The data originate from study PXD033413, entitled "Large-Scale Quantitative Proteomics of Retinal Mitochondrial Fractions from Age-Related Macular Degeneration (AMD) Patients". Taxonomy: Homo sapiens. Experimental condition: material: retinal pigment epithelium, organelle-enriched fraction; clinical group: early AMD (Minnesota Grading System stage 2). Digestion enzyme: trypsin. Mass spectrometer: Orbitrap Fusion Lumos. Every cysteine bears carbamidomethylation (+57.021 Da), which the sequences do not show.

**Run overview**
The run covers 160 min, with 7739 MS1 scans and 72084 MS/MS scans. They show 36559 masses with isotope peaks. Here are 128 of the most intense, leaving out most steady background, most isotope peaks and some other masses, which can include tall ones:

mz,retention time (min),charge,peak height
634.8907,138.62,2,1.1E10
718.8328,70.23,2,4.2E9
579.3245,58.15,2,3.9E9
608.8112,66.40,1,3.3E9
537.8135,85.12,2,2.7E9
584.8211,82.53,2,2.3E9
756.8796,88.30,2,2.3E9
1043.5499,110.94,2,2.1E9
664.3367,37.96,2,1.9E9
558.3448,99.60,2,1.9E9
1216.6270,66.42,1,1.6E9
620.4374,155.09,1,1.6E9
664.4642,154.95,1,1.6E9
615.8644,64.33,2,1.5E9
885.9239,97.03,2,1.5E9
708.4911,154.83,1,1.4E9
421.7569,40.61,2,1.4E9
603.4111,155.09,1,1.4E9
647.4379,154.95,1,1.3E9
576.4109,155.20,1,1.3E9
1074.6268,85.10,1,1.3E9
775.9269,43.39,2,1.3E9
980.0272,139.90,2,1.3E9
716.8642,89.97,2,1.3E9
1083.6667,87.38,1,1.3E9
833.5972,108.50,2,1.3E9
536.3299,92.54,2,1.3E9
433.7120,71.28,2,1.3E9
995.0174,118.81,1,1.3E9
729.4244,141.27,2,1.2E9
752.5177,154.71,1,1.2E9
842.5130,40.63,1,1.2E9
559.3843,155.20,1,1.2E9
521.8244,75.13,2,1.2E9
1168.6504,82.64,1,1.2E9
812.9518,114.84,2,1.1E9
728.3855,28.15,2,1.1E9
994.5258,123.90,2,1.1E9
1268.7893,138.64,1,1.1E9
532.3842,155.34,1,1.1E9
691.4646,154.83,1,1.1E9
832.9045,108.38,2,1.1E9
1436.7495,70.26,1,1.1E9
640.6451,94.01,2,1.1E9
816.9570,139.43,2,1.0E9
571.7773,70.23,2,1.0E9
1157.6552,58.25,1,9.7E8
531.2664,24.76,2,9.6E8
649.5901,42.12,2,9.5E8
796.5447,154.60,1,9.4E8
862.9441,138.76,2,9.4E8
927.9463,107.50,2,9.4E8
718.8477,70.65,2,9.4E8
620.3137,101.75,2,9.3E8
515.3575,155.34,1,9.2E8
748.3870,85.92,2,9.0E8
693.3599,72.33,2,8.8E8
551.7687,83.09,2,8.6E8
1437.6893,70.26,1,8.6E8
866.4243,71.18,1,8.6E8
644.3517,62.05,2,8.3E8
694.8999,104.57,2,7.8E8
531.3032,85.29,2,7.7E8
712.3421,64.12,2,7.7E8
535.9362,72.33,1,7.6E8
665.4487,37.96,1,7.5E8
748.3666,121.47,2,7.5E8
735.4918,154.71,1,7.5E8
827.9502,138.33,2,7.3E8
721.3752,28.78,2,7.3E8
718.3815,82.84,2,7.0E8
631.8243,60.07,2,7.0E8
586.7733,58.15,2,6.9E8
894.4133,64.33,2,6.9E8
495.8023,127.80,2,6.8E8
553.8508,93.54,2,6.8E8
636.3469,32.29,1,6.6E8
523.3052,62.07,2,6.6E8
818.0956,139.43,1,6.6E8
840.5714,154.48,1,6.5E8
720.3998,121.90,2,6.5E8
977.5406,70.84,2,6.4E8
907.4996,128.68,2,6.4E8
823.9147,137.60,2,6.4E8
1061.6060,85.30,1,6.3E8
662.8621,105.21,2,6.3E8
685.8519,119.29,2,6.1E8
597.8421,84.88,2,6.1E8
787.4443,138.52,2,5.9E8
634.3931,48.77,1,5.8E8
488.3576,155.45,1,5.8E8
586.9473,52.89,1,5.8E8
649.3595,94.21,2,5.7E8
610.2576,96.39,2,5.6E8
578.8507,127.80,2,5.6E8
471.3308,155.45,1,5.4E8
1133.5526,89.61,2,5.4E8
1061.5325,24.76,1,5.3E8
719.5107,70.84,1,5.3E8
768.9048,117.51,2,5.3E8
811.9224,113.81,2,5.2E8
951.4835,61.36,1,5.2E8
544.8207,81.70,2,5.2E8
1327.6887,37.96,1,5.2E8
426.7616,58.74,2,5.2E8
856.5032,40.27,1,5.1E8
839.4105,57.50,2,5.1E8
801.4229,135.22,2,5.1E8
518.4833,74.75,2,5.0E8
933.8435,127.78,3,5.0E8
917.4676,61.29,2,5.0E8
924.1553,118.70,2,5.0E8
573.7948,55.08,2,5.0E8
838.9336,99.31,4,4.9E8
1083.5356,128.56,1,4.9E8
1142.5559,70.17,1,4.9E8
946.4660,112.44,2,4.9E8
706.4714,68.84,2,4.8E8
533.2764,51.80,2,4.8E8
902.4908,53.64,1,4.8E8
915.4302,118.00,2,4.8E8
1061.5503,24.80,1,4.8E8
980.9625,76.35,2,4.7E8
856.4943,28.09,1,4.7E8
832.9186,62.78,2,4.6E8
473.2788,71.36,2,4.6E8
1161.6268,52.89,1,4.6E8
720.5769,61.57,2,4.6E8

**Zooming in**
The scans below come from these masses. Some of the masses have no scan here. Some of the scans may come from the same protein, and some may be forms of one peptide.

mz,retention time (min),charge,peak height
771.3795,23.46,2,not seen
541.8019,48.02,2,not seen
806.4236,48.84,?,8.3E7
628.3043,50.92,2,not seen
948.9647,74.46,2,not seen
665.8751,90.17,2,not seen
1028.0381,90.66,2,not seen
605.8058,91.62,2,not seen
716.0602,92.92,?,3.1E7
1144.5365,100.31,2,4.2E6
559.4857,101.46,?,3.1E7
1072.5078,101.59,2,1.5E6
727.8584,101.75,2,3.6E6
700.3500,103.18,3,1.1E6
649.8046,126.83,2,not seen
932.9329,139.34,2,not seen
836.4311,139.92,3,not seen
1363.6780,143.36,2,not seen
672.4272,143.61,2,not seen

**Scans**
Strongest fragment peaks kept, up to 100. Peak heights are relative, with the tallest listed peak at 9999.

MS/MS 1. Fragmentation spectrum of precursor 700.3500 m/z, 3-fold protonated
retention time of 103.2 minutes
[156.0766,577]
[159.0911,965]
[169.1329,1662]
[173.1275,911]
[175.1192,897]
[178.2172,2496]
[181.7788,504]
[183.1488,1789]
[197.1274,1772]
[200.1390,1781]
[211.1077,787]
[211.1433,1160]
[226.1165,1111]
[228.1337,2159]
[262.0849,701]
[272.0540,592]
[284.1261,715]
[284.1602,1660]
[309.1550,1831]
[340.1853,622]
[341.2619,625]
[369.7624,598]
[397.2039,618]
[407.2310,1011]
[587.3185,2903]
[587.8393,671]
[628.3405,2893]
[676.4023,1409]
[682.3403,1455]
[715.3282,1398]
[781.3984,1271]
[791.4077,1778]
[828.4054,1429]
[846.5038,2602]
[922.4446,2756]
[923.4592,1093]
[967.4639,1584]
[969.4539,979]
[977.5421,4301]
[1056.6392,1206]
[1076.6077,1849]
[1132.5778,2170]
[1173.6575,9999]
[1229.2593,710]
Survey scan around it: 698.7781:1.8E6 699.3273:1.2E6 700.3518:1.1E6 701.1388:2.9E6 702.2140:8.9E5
Ion assignments:
| m/z | ion |
|---|---|
| 175.1192 | y1 |
| 628.3405 | y5 |
| 791.4077 | y6 |
| 922.4446 | y7 |
| 1132.5778 | y9 |
| 682.3403 | b6 |
| 781.3984 | b7 |
| 967.4639 | b9 |
| 284.1261 | GEP internal |
| 340.1853 | EPI internal |
Match: HCALSLVGEPIMYPEINR (confidence 90%)
From: S-adenosyl-L-methionine-dependent tRNA 4-demethylwyosine synthase TYW1B (TYW1B, Q6NUM6) (or a close relative)

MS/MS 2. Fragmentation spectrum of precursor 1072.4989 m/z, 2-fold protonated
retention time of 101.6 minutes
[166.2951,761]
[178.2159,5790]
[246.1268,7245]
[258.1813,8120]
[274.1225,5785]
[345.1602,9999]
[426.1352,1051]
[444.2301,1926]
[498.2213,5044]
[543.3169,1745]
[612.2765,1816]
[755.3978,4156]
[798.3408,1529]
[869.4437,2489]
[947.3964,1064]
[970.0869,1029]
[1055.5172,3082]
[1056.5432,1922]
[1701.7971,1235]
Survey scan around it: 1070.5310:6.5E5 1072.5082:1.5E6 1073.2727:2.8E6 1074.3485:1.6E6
Ion assignments: -
Match: no peptide assigned

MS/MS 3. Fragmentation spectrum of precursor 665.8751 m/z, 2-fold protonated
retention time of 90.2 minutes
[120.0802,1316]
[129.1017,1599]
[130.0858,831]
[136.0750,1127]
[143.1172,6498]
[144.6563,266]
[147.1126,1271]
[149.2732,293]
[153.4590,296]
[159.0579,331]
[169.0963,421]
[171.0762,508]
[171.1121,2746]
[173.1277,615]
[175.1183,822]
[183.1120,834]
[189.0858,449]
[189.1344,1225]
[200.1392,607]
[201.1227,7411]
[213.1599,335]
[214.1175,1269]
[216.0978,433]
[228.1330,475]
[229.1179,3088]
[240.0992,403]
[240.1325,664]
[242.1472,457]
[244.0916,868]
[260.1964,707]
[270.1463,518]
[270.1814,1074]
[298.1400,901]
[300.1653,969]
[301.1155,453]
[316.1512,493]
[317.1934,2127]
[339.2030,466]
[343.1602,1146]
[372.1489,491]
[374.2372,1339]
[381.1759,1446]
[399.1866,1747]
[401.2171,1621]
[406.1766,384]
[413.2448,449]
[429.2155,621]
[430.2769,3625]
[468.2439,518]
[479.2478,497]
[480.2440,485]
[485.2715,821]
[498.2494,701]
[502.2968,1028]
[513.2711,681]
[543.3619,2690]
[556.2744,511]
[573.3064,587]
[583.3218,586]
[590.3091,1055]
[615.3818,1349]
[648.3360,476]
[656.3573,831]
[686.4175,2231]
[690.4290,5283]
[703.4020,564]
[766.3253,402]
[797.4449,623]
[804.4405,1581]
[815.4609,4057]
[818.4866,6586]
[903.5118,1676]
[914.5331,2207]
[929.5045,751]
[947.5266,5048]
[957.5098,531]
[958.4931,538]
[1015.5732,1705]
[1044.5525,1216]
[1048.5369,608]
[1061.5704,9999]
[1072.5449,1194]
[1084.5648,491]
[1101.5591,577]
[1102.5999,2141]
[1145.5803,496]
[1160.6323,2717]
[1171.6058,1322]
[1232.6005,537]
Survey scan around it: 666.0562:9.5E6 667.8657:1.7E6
Ion assignments:
| m/z | ion |
|---|---|
| 189.1344 | y1 |
| 317.1934 | y2 |
| 430.2769 | y3 |
| 543.3619 | y4 |
| 690.4290 | y5 |
| 818.4866 | y6 |
| 947.5266 | y7 |
| 1061.5704 | y8 |
| 1160.6323 | y9 |
| 171.1121 | b2 |
| 270.1814 | b3 |
| 513.2711 | b5 |
| 300.1653 | y2-NH3 |
| 413.2448 | y3-NH3 |
| 1044.5525 | y8-NH3 |
| 143.1172 | a2 |
| 485.2715 | a5 |
| 213.1599 | IV internal |
| 214.1175 | VN internal |
| 216.0978 | NE-CO internal |
| 244.0916 | NE internal |
| 343.1602 | VNE internal |
| 372.1489 | NEQ internal |
| 120.0802 | immonium F |
Match: GIVNEQFLLQR(me) (confidence 90%)
From: Very long-chain specific acyl-CoA dehydrogenase, mitochondrial (ACADVL, P49748)

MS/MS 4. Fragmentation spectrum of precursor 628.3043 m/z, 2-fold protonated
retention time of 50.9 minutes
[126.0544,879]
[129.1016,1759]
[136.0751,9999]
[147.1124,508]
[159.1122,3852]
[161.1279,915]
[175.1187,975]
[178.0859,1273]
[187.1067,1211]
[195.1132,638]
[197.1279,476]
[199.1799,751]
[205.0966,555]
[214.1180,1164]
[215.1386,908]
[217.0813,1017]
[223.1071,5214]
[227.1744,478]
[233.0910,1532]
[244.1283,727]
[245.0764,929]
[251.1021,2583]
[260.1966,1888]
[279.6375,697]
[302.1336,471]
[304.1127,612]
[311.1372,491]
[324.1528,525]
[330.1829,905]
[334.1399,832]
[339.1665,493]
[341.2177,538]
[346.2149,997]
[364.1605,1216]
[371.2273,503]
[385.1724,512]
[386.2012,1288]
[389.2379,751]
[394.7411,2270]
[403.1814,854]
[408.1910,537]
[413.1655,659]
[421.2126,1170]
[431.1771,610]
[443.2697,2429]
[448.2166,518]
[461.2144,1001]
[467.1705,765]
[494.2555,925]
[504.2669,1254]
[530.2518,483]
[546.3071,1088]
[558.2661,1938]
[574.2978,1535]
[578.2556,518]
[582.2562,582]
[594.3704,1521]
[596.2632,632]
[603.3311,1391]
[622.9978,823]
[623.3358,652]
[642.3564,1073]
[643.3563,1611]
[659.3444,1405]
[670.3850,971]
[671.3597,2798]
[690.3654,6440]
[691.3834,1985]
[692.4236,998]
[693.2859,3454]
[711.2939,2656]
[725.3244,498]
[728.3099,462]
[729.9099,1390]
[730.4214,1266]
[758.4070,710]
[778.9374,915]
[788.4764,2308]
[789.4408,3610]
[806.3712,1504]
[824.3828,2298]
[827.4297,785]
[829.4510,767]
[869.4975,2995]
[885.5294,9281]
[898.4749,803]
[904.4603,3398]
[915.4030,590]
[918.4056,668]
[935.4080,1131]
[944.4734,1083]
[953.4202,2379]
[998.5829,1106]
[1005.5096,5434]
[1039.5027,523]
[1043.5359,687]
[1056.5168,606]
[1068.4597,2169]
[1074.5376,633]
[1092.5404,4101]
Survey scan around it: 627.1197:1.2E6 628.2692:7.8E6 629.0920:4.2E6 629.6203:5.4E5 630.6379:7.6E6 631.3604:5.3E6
Ion assignments:
| m/z | ion |
|---|---|
| 147.1124 | y1 |
| 389.2379 | y3 |
| 504.2669 | y4 |
| 603.3311 | y5 |
| 690.3654 | y6 |
| 789.4408 | y7 |
| 904.4603 | y8 |
| 1005.5096 | y9 |
| 1092.5404 | y10 |
| 251.1021 | b2 |
| 467.1705 | b4 |
| 129.1016 | y1-H2O |
| 371.2273 | y3-H2O |
| 494.2555 | y9-H2O 2+ |
| 1074.5376 | y10-H2O |
| 233.0910 | b2-H2O |
| 334.1399 | b3-H2O |
| 223.1071 | a2 |
| 324.1528 | a3 |
| 302.1336 | DVS internal |
| 304.1127 | STD internal |
| 403.1814 | STDV internal |
| 136.0751 | immonium Y |
Match: YSTDVSVDE(me)VK (confidence 50%)
From: Glutamate dehydrogenase 1, mitochondrial (GLUD1, P00367) (or a close relative), if the peptide is right

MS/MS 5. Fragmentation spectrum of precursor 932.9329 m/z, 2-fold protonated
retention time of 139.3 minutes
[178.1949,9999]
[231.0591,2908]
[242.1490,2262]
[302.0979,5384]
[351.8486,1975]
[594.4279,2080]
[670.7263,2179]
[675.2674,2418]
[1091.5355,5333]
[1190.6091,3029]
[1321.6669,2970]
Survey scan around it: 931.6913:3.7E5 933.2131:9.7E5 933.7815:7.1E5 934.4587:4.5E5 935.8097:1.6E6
Ion assignments:
| m/z | ion |
|---|---|
| 1091.5355 | y9 |
| 1190.6091 | y10 |
| 231.0591 | b2 |
| 302.0979 | b3 |
| 675.2674 | b6 |
Match: N(deam)DALEMVEETTWQGLK (confidence 90%)
From: Very long-chain specific acyl-CoA dehydrogenase, mitochondrial (ACADVL, P49748)

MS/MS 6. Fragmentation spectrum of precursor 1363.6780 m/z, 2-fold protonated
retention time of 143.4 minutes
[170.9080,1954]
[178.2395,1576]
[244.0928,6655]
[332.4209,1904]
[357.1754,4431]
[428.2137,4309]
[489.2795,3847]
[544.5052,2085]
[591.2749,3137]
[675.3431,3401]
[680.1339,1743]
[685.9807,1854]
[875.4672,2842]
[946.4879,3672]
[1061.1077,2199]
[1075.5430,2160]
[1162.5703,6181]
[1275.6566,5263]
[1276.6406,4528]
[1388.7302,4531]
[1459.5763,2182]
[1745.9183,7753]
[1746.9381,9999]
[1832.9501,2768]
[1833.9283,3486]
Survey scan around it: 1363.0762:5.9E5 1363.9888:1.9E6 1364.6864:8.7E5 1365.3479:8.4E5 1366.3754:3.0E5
Ion assignments:
| m/z | ion |
|---|---|
| 489.2795 | y4 |
| 675.3431 | y6 |
| 875.4672 | y8 |
| 946.4879 | y9 |
| 1075.5430 | y10 |
| 1162.5703 | y11 |
| 1275.6566 | y12 |
| 1388.7302 | y13 |
| 1745.9183 | y16 |
| 1832.9501 | y17 |
| 244.0928 | b2 |
| 357.1754 | b3 |
| 428.2137 | b4 |
| 591.2749 | b5 |
Match: DQIAYSDTSPFLILSEASLADLNSR (confidence 99%)
From: Mitochondrial amidoxime-reducing component 1 (MTARC1, Q5VT66)

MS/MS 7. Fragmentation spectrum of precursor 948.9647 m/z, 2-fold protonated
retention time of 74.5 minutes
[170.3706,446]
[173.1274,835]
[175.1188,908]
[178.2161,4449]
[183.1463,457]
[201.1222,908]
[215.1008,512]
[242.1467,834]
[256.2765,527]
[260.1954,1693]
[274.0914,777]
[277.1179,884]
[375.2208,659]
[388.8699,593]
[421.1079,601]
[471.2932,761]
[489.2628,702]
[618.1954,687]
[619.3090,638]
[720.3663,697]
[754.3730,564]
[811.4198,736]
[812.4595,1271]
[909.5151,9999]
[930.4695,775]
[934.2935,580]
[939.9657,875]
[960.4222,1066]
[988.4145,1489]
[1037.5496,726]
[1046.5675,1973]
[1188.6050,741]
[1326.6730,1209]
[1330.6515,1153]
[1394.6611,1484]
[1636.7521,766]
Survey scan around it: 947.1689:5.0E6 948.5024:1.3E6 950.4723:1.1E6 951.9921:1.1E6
Ion assignments:
| m/z | ion |
|---|---|
| 175.1188 | y1 |
| 812.4595 | y7 |
| 909.5151 | y8 |
| 1046.5675 | y9 |
| 754.3730 | y13 2+ |
| 277.1179 | b2 |
| 988.4145 | b8 |
| 960.4222 | a8 |
| 939.9657 | p-H2O 2+ |
| 173.1274 | LS-CO internal |
| 201.1222 | LS internal |
Match: FELSMNEHPPQGEILR (confidence 90%)
From: Cadherin-related family member 1 (CDHR1, Q96JP9)

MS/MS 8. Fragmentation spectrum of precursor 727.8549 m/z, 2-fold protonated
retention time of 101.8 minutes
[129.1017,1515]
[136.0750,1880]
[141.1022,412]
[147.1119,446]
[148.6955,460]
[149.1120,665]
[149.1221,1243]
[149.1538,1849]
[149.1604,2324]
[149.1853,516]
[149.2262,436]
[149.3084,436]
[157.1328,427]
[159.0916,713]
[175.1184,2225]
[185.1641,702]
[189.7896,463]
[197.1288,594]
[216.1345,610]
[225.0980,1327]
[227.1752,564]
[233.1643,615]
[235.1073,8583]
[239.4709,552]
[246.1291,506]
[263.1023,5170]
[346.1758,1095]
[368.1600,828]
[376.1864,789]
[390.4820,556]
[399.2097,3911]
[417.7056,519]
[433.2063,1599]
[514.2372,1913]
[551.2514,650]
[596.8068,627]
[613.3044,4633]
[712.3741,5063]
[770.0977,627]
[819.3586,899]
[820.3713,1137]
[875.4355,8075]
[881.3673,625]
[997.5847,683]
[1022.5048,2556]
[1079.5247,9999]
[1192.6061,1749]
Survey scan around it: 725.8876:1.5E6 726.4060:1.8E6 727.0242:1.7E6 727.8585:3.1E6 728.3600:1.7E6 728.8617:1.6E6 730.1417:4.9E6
Ion assignments:
| m/z | ion |
|---|---|
| 175.1184 | y1 |
| 399.2097 | y3 |
| 514.2372 | y4 |
| 613.3044 | y5 |
| 712.3741 | y6 |
| 875.4355 | y7 |
| 1022.5048 | y8 |
| 1079.5247 | y9 |
| 1192.6061 | y10 |
| 596.8068 | y10 2+ |
| 263.1023 | b2 |
| 376.1864 | b3 |
| 433.2063 | b4 |
| 235.1073 | a2 |
| 225.0980 | SH internal |
| 368.1600 | GFY internal |
| 136.0750 | immonium Y |
Match: DFLGFYVVDSHR (confidence 99%)
From: Inter-alpha-trypsin inhibitor heavy chain H3 (ITIH3, Q06033)

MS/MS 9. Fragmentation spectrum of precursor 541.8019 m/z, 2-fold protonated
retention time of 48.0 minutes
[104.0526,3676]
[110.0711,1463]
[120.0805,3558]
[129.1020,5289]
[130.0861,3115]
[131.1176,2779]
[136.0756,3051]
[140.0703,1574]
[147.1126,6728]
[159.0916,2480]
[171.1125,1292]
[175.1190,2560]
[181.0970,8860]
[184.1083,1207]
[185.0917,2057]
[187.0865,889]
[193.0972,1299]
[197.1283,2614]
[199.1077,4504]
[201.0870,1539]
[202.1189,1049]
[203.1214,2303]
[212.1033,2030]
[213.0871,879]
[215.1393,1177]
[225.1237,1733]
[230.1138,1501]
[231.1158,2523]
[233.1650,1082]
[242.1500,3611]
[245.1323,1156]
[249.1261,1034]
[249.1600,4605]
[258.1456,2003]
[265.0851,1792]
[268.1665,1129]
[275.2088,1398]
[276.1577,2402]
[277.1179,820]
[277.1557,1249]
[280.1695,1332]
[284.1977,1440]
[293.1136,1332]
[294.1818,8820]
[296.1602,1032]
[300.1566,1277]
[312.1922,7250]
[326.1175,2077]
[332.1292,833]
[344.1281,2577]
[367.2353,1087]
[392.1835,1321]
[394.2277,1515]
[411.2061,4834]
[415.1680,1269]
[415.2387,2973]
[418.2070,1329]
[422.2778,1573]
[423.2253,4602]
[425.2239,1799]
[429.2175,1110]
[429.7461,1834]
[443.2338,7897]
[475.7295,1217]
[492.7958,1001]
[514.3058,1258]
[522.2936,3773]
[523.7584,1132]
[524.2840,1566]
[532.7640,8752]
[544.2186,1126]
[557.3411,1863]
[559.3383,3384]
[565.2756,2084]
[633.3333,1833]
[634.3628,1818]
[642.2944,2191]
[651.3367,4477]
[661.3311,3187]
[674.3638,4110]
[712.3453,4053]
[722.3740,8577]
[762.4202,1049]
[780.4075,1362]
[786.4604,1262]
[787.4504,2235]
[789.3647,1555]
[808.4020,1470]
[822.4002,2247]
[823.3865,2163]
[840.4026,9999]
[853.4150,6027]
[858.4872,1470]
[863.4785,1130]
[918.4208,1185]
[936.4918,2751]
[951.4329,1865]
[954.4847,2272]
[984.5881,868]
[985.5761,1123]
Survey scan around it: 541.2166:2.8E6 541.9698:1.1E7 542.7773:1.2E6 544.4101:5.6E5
Ion assignments:
| m/z | ion |
|---|---|
| 147.1126 | y1 |
| 275.2088 | y2 |
| 422.2778 | y3 |
| 559.3383 | y4 |
| 280.1695 | y4 2+ |
| 674.3638 | y5 |
| 787.4504 | y6 |
| 394.2277 | y6 2+ |
| 858.4872 | y7 |
| 429.7461 | y7 2+ |
| 225.1237 | b2 |
| 296.1602 | b3 |
| 661.3311 | b6 |
| 808.4020 | b7 |
| 936.4918 | b8 |
| 129.1020 | y1-H2O |
| 130.0861 | y1-NH3 |
| 197.1283 | a2 |
| 268.1665 | a3 |
| 633.3333 | a6 |
| 780.4075 | a7 |
| 110.0711 | immonium H |
| 120.0805 | immonium F |
Match: (pyro)-QLALDHFKK (confidence 99%)
From: Atlastin-3 (ATL3, Q6DD88)
Apparently also in the isolation window: QTMAEVFEK, 2+, precursor 541.76. Ions: b2 230.1138, y2 276.1577, y3 423.2253, y4 522.2936, y5 651.3367, y6 722.3740, y7 853.4150

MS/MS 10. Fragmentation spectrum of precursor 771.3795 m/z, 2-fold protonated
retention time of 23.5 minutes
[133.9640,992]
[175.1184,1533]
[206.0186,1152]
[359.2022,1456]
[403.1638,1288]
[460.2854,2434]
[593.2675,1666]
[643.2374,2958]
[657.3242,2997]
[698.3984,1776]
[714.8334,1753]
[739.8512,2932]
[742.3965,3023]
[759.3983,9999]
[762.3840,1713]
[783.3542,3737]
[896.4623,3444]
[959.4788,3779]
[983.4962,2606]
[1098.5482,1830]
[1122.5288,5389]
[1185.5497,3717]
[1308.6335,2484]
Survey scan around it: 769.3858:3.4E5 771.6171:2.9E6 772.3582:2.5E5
Ion assignments:
| m/z | ion |
|---|---|
| 175.1184 | y1 |
| 460.2854 | y4 |
| 759.3983 | y7 |
| 896.4623 | y8 |
| 983.4962 | y9 |
| 1185.5497 | y11 |
| 593.2675 | y11 2+ |
| 657.3242 | y12 2+ |
| 714.8334 | y13 2+ |
| 783.3542 | b7 |
| 762.3840 | p-H2O 2+ |
Match: LDKSDSHPSDALTR (confidence 99%)
From: Very long-chain specific acyl-CoA dehydrogenase, mitochondrial (ACADVL, P49748)

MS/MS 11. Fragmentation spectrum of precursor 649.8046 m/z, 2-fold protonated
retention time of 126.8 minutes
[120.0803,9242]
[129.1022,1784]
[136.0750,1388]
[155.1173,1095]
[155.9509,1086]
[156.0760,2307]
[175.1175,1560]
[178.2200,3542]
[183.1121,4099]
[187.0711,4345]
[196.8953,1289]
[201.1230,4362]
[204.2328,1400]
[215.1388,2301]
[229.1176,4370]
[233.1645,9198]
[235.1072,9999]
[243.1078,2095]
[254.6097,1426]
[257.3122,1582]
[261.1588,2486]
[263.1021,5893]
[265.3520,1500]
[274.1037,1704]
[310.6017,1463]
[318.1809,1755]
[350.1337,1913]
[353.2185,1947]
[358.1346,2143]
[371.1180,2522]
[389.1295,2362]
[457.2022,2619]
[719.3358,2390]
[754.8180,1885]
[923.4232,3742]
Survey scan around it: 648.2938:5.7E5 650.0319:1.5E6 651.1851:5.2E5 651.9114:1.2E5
Relative to scan 8, the neutral mass is about 156.10 Da lighter. Shared peaks include scan 8's b2. Moved by the same mass: that scan's y3 to 243.1078 (y2 here), y4 to 358.1346 (y3 here), y5 to 457.2022 (y4 here), y7 to 719.3358 (y6 here), y9 to 923.4232 (y8 here).
Ion assignments:
| m/z | ion |
|---|---|
| 156.0760 | y1 |
| 243.1078 | y2 |
| 358.1346 | y3 |
| 457.2022 | y4 |
| 719.3358 | y6 |
| 923.4232 | y8 |
| 263.1021 | b2 |
| 235.1072 | a2 |
| 318.1809 | FLG internal |
| 120.0803 | immonium F |
| 136.0750 | immonium Y |
Match: DFLGFYVVDSH (confidence 99%)
From: Inter-alpha-trypsin inhibitor heavy chain H3 (ITIH3, Q06033)

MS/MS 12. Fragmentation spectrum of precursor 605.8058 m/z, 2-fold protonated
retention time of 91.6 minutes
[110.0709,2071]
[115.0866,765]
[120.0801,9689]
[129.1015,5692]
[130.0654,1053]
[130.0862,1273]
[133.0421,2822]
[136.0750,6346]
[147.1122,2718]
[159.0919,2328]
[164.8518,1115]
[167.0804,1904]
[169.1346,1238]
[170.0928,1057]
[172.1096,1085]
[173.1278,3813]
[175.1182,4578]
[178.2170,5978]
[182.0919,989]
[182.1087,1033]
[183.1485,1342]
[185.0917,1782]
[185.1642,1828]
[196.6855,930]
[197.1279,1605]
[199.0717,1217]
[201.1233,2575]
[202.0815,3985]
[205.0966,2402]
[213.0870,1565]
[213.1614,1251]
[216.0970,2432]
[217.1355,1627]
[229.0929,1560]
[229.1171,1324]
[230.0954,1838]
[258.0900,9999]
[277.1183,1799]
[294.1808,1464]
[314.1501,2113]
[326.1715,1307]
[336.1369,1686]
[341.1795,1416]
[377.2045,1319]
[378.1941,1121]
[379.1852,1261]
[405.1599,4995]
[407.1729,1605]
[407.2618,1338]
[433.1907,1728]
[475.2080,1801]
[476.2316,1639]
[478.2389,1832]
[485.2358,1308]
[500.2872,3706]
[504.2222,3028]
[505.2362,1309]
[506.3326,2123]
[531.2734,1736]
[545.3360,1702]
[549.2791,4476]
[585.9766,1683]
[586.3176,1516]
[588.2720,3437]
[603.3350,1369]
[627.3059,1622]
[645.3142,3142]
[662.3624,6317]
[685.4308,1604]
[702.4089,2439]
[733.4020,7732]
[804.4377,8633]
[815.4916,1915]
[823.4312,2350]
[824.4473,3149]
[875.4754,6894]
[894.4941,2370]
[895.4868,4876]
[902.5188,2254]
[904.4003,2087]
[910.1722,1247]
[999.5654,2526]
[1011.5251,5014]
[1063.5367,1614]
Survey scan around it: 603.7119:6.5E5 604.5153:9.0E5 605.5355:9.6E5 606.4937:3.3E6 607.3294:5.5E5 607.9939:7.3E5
Ion assignments:
| m/z | ion |
|---|---|
| 478.2389 | y4 |
| 549.2791 | y5 |
| 662.3624 | y6 |
| 733.4020 | y7 |
| 804.4377 | y8 |
| 875.4754 | y9 |
| 1063.5367 | y11 |
| 205.0966 | b2 |
| 336.1369 | b3 |
| 407.1729 | b4 |
| 172.1096 | y1-NH3 |
| 531.2734 | y5-H2O |
| 120.0801 | immonium F |
Match: FGMAAALAGTMR(me) (confidence 50%)
From: Very long-chain specific acyl-CoA dehydrogenase, mitochondrial (ACADVL, P49748), if the peptide is right

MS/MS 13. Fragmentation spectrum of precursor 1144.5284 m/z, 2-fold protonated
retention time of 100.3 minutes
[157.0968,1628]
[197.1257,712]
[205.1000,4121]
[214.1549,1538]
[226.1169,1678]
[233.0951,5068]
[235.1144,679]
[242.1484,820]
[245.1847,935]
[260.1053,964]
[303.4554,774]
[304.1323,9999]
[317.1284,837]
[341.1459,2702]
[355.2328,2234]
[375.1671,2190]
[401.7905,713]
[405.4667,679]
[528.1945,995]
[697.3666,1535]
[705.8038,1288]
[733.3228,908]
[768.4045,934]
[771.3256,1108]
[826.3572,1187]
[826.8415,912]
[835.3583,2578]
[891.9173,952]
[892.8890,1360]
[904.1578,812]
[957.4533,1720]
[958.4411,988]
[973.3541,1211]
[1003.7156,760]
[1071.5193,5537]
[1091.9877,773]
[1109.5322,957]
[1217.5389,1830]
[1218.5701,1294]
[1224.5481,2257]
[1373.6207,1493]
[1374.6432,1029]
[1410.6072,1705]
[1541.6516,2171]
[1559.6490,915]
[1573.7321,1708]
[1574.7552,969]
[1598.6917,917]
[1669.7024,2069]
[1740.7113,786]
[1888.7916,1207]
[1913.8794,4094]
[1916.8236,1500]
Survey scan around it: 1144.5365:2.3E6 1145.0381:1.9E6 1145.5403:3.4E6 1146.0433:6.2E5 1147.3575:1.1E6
Ion assignments:
| m/z | ion |
|---|---|
| 245.1847 | y2 |
| 1217.5389 | y11 |
| 1373.6207 | y12 |
| 1573.7321 | y14 |
| 1913.8794 | y17 |
| 957.4533 | y17 2+ |
| 233.0951 | b2 |
| 304.1323 | b3 |
| 375.1671 | b4 |
| 1071.5193 | b10 |
| 1598.6917 | b15 |
| 892.8890 | b17 2+ |
| 355.2328 | y3-H2O |
| 733.3228 | b14-H2O 2+ |
| 205.1000 | a2 |
| 214.1549 | QL-CO internal |
| 226.1169 | PQ internal |
| 242.1484 | QL internal |
| 260.1053 | MQ internal |
| 317.1284 | GMQ internal |
| 341.1459 | PQD internal |
| 528.1945 | PGEED internal |
Match: TMAAPQDSLRPGEEDEGMQLL (confidence 90%)
From: Receptor for retinol uptake STRA6 (STRA6, Q9BX79)

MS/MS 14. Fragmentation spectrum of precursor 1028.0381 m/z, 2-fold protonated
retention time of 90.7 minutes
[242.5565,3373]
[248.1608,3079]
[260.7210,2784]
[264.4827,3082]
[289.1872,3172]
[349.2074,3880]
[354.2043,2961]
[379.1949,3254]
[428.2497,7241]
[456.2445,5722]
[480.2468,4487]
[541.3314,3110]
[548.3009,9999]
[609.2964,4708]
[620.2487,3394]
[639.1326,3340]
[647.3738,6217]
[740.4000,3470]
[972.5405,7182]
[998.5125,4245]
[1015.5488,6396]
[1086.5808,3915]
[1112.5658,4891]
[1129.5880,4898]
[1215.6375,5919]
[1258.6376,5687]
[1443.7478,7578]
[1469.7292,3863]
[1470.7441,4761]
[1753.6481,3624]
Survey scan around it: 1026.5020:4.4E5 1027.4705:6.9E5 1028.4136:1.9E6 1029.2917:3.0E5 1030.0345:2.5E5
Ion assignments:
| m/z | ion |
|---|---|
| 248.1608 | y2 |
| 349.2074 | y3 |
| 548.3009 | y5 |
| 647.3738 | y6 |
| 1015.5488 | y9 |
| 1129.5880 | y10 |
| 1258.6376 | y11 |
| 456.2445 | b5 |
| 998.5125 | y9-NH3 |
| 1112.5658 | y10-NH3 |
| 1469.7292 | y13-NH3 |
| 428.2497 | a5 |
| 1470.7441 | y13-NH3 M+1 |
Match: GVEGLIDIENPNR(cit)VAQTTK (confidence 90%)
From: 28 kDa heat- and acid-stable phosphoprotein (PDAP1, Q13442)

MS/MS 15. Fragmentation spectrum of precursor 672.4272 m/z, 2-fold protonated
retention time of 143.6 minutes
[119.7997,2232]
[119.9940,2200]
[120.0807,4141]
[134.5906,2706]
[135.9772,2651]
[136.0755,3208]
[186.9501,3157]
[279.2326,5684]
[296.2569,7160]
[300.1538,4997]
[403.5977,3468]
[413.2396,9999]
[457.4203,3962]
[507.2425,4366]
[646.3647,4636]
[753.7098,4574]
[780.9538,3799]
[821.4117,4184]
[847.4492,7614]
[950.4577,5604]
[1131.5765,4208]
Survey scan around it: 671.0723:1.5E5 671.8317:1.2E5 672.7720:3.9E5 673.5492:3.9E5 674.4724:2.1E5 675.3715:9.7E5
Ion assignments:
| m/z | ion |
|---|---|
| 300.1538 | b3 |
| 413.2396 | b4 |
| 120.0807 | immonium F |
Match: VAELVRFLLRK (confidence 60%)
From: Melanoma-associated antigen 8 (MAGEA8, P43361), if the peptide is right

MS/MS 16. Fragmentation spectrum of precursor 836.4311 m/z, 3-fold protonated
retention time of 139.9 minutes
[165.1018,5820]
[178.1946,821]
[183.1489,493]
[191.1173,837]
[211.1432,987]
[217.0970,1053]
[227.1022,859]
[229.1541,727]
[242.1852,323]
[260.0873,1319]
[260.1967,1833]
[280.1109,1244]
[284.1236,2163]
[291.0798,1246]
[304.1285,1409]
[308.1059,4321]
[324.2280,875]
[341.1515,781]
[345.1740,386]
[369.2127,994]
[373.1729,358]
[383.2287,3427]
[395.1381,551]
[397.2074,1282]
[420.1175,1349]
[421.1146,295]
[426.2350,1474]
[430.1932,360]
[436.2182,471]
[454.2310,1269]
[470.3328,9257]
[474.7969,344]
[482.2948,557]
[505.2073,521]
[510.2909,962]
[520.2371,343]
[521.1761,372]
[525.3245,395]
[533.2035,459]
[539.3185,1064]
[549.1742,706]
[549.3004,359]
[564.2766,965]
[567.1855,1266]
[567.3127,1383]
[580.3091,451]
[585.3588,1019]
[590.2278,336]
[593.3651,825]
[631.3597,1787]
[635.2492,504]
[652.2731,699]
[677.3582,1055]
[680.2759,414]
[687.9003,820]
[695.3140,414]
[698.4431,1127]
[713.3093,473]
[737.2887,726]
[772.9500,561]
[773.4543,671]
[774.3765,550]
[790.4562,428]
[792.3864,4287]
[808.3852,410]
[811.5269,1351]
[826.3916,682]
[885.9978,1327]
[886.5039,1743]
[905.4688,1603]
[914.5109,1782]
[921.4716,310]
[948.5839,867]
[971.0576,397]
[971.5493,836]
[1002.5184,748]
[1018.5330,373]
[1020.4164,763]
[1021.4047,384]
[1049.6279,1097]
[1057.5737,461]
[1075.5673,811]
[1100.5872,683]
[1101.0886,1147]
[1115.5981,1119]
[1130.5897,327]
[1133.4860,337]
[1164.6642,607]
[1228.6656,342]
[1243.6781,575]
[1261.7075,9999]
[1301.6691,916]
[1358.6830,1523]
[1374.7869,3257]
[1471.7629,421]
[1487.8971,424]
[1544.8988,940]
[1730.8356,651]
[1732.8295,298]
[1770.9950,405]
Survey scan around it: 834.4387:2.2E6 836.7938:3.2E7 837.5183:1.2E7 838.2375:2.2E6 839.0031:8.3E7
Ion assignments:
| m/z | ion |
|---|---|
| 260.1967 | y2 |
| 470.3328 | y4 |
| 585.3588 | y5 |
| 698.4431 | y6 |
| 811.5269 | y7 |
| 948.5839 | y8 |
| 474.7969 | y8 2+ |
| 1049.6279 | y9 |
| 525.3245 | y9 2+ |
| 1164.6642 | y10 |
| 1261.7075 | y11 |
| 631.3597 | y11 2+ |
| 1374.7869 | y12 |
| 687.9003 | y12 2+ |
| 1487.8971 | y13 |
| 1544.8988 | y14 |
| 772.9500 | y14 2+ |
| 1770.9950 | y16 |
| 885.9978 | y16 2+ |
| 914.5109 | y17 2+ |
| 971.0576 | y18 2+ |
| 1100.5872 | y21 2+ |
| 308.1059 | b2 |
| 395.1381 | b3 |
| 567.1855 | b5 |
| 680.2759 | b6 |
| 737.2887 | b7 |
| 1020.4164 | b10 |
| 1133.4860 | b11 |
| 242.1852 | y2-H2O |
| 549.1742 | b5-H2O |
| 280.1109 | a2 |
| 652.2731 | a6 |
| 183.1489 | LP-CO internal |
| 211.1432 | LP internal |
| 227.1022 | PE internal |
| 260.0873 | SGD internal |
| 284.1236 | GPE internal |
| 324.2280 | ILP internal |
| 373.1729 | SGDL internal |
| 397.2074 | LGPE internal |
| 420.1175 | CSGD internal |
| 510.2909 | PEGIL internal |
| 564.2766 | PDTHL internal |
| 677.3582 | PDTHLL internal |
| 773.4543 | y14 2+ M+1 |
| 886.5039 | y16 2+ M+1 |
| 1101.0886 | y21 2+ M+1 |
Match: FCSGDLGPEGILPDTHLLDPLLK (confidence 99%)
From: Long-chain fatty acid transport protein 1 (SLC27A1, Q6PCB7)

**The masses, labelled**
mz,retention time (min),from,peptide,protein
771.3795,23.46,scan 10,LDKSDSHPSDALTR,ACADVL
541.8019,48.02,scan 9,(pyro)-QLALDHFKK,ATL3
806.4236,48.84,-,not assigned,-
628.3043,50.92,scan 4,YSTDVSVDE(me)VK (uncertain),"GLUD1 (or a close relative), if the peptide is right"
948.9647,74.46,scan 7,FELSMNEHPPQGEILR,CDHR1
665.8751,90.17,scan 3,GIVNEQFLLQR(me),ACADVL
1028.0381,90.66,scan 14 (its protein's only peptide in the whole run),GVEGLIDIENPNR(cit)VAQTTK,PDAP1 (rests on one peptide)
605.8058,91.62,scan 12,FGMAAALAGTMR(me) (uncertain),"ACADVL, if the peptide is right"
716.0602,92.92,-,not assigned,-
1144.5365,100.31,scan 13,TMAAPQDSLRPGEEDEGMQLL,STRA6
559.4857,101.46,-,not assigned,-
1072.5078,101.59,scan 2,not assigned,-
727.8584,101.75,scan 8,DFLGFYVVDSHR,ITIH3
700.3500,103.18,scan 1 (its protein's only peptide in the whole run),HCALSLVGEPIMYPEINR,TYW1B (or a close relative) (rests on one peptide)
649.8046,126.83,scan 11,DFLGFYVVDSH,ITIH3
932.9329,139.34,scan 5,N(deam)DALEMVEETTWQGLK,ACADVL
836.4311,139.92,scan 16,FCSGDLGPEGILPDTHLLDPLLK,SLC27A1
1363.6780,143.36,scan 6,DQIAYSDTSPFLILSEASLADLNSR,MTARC1
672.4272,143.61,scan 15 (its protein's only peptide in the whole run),VAELVRFLLRK (uncertain),"MAGEA8, if the peptide is right (rests on one peptide)"

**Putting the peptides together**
- Scans 3, 5 and 10: 3 peptides of Very long-chain specific acyl-CoA dehydrogenase, mitochondrial (ACADVL, P49748). These scans cover residues 49-62, 122-137 and 557-567 of its 655 residues. Scan 12 may belong here too.
- Scans 8 and 11: 2 peptides of Inter-alpha-trypsin inhibitor heavy chain H3 (ITIH3, Q06033). These scans cover residues 790-801 of its 890 residues.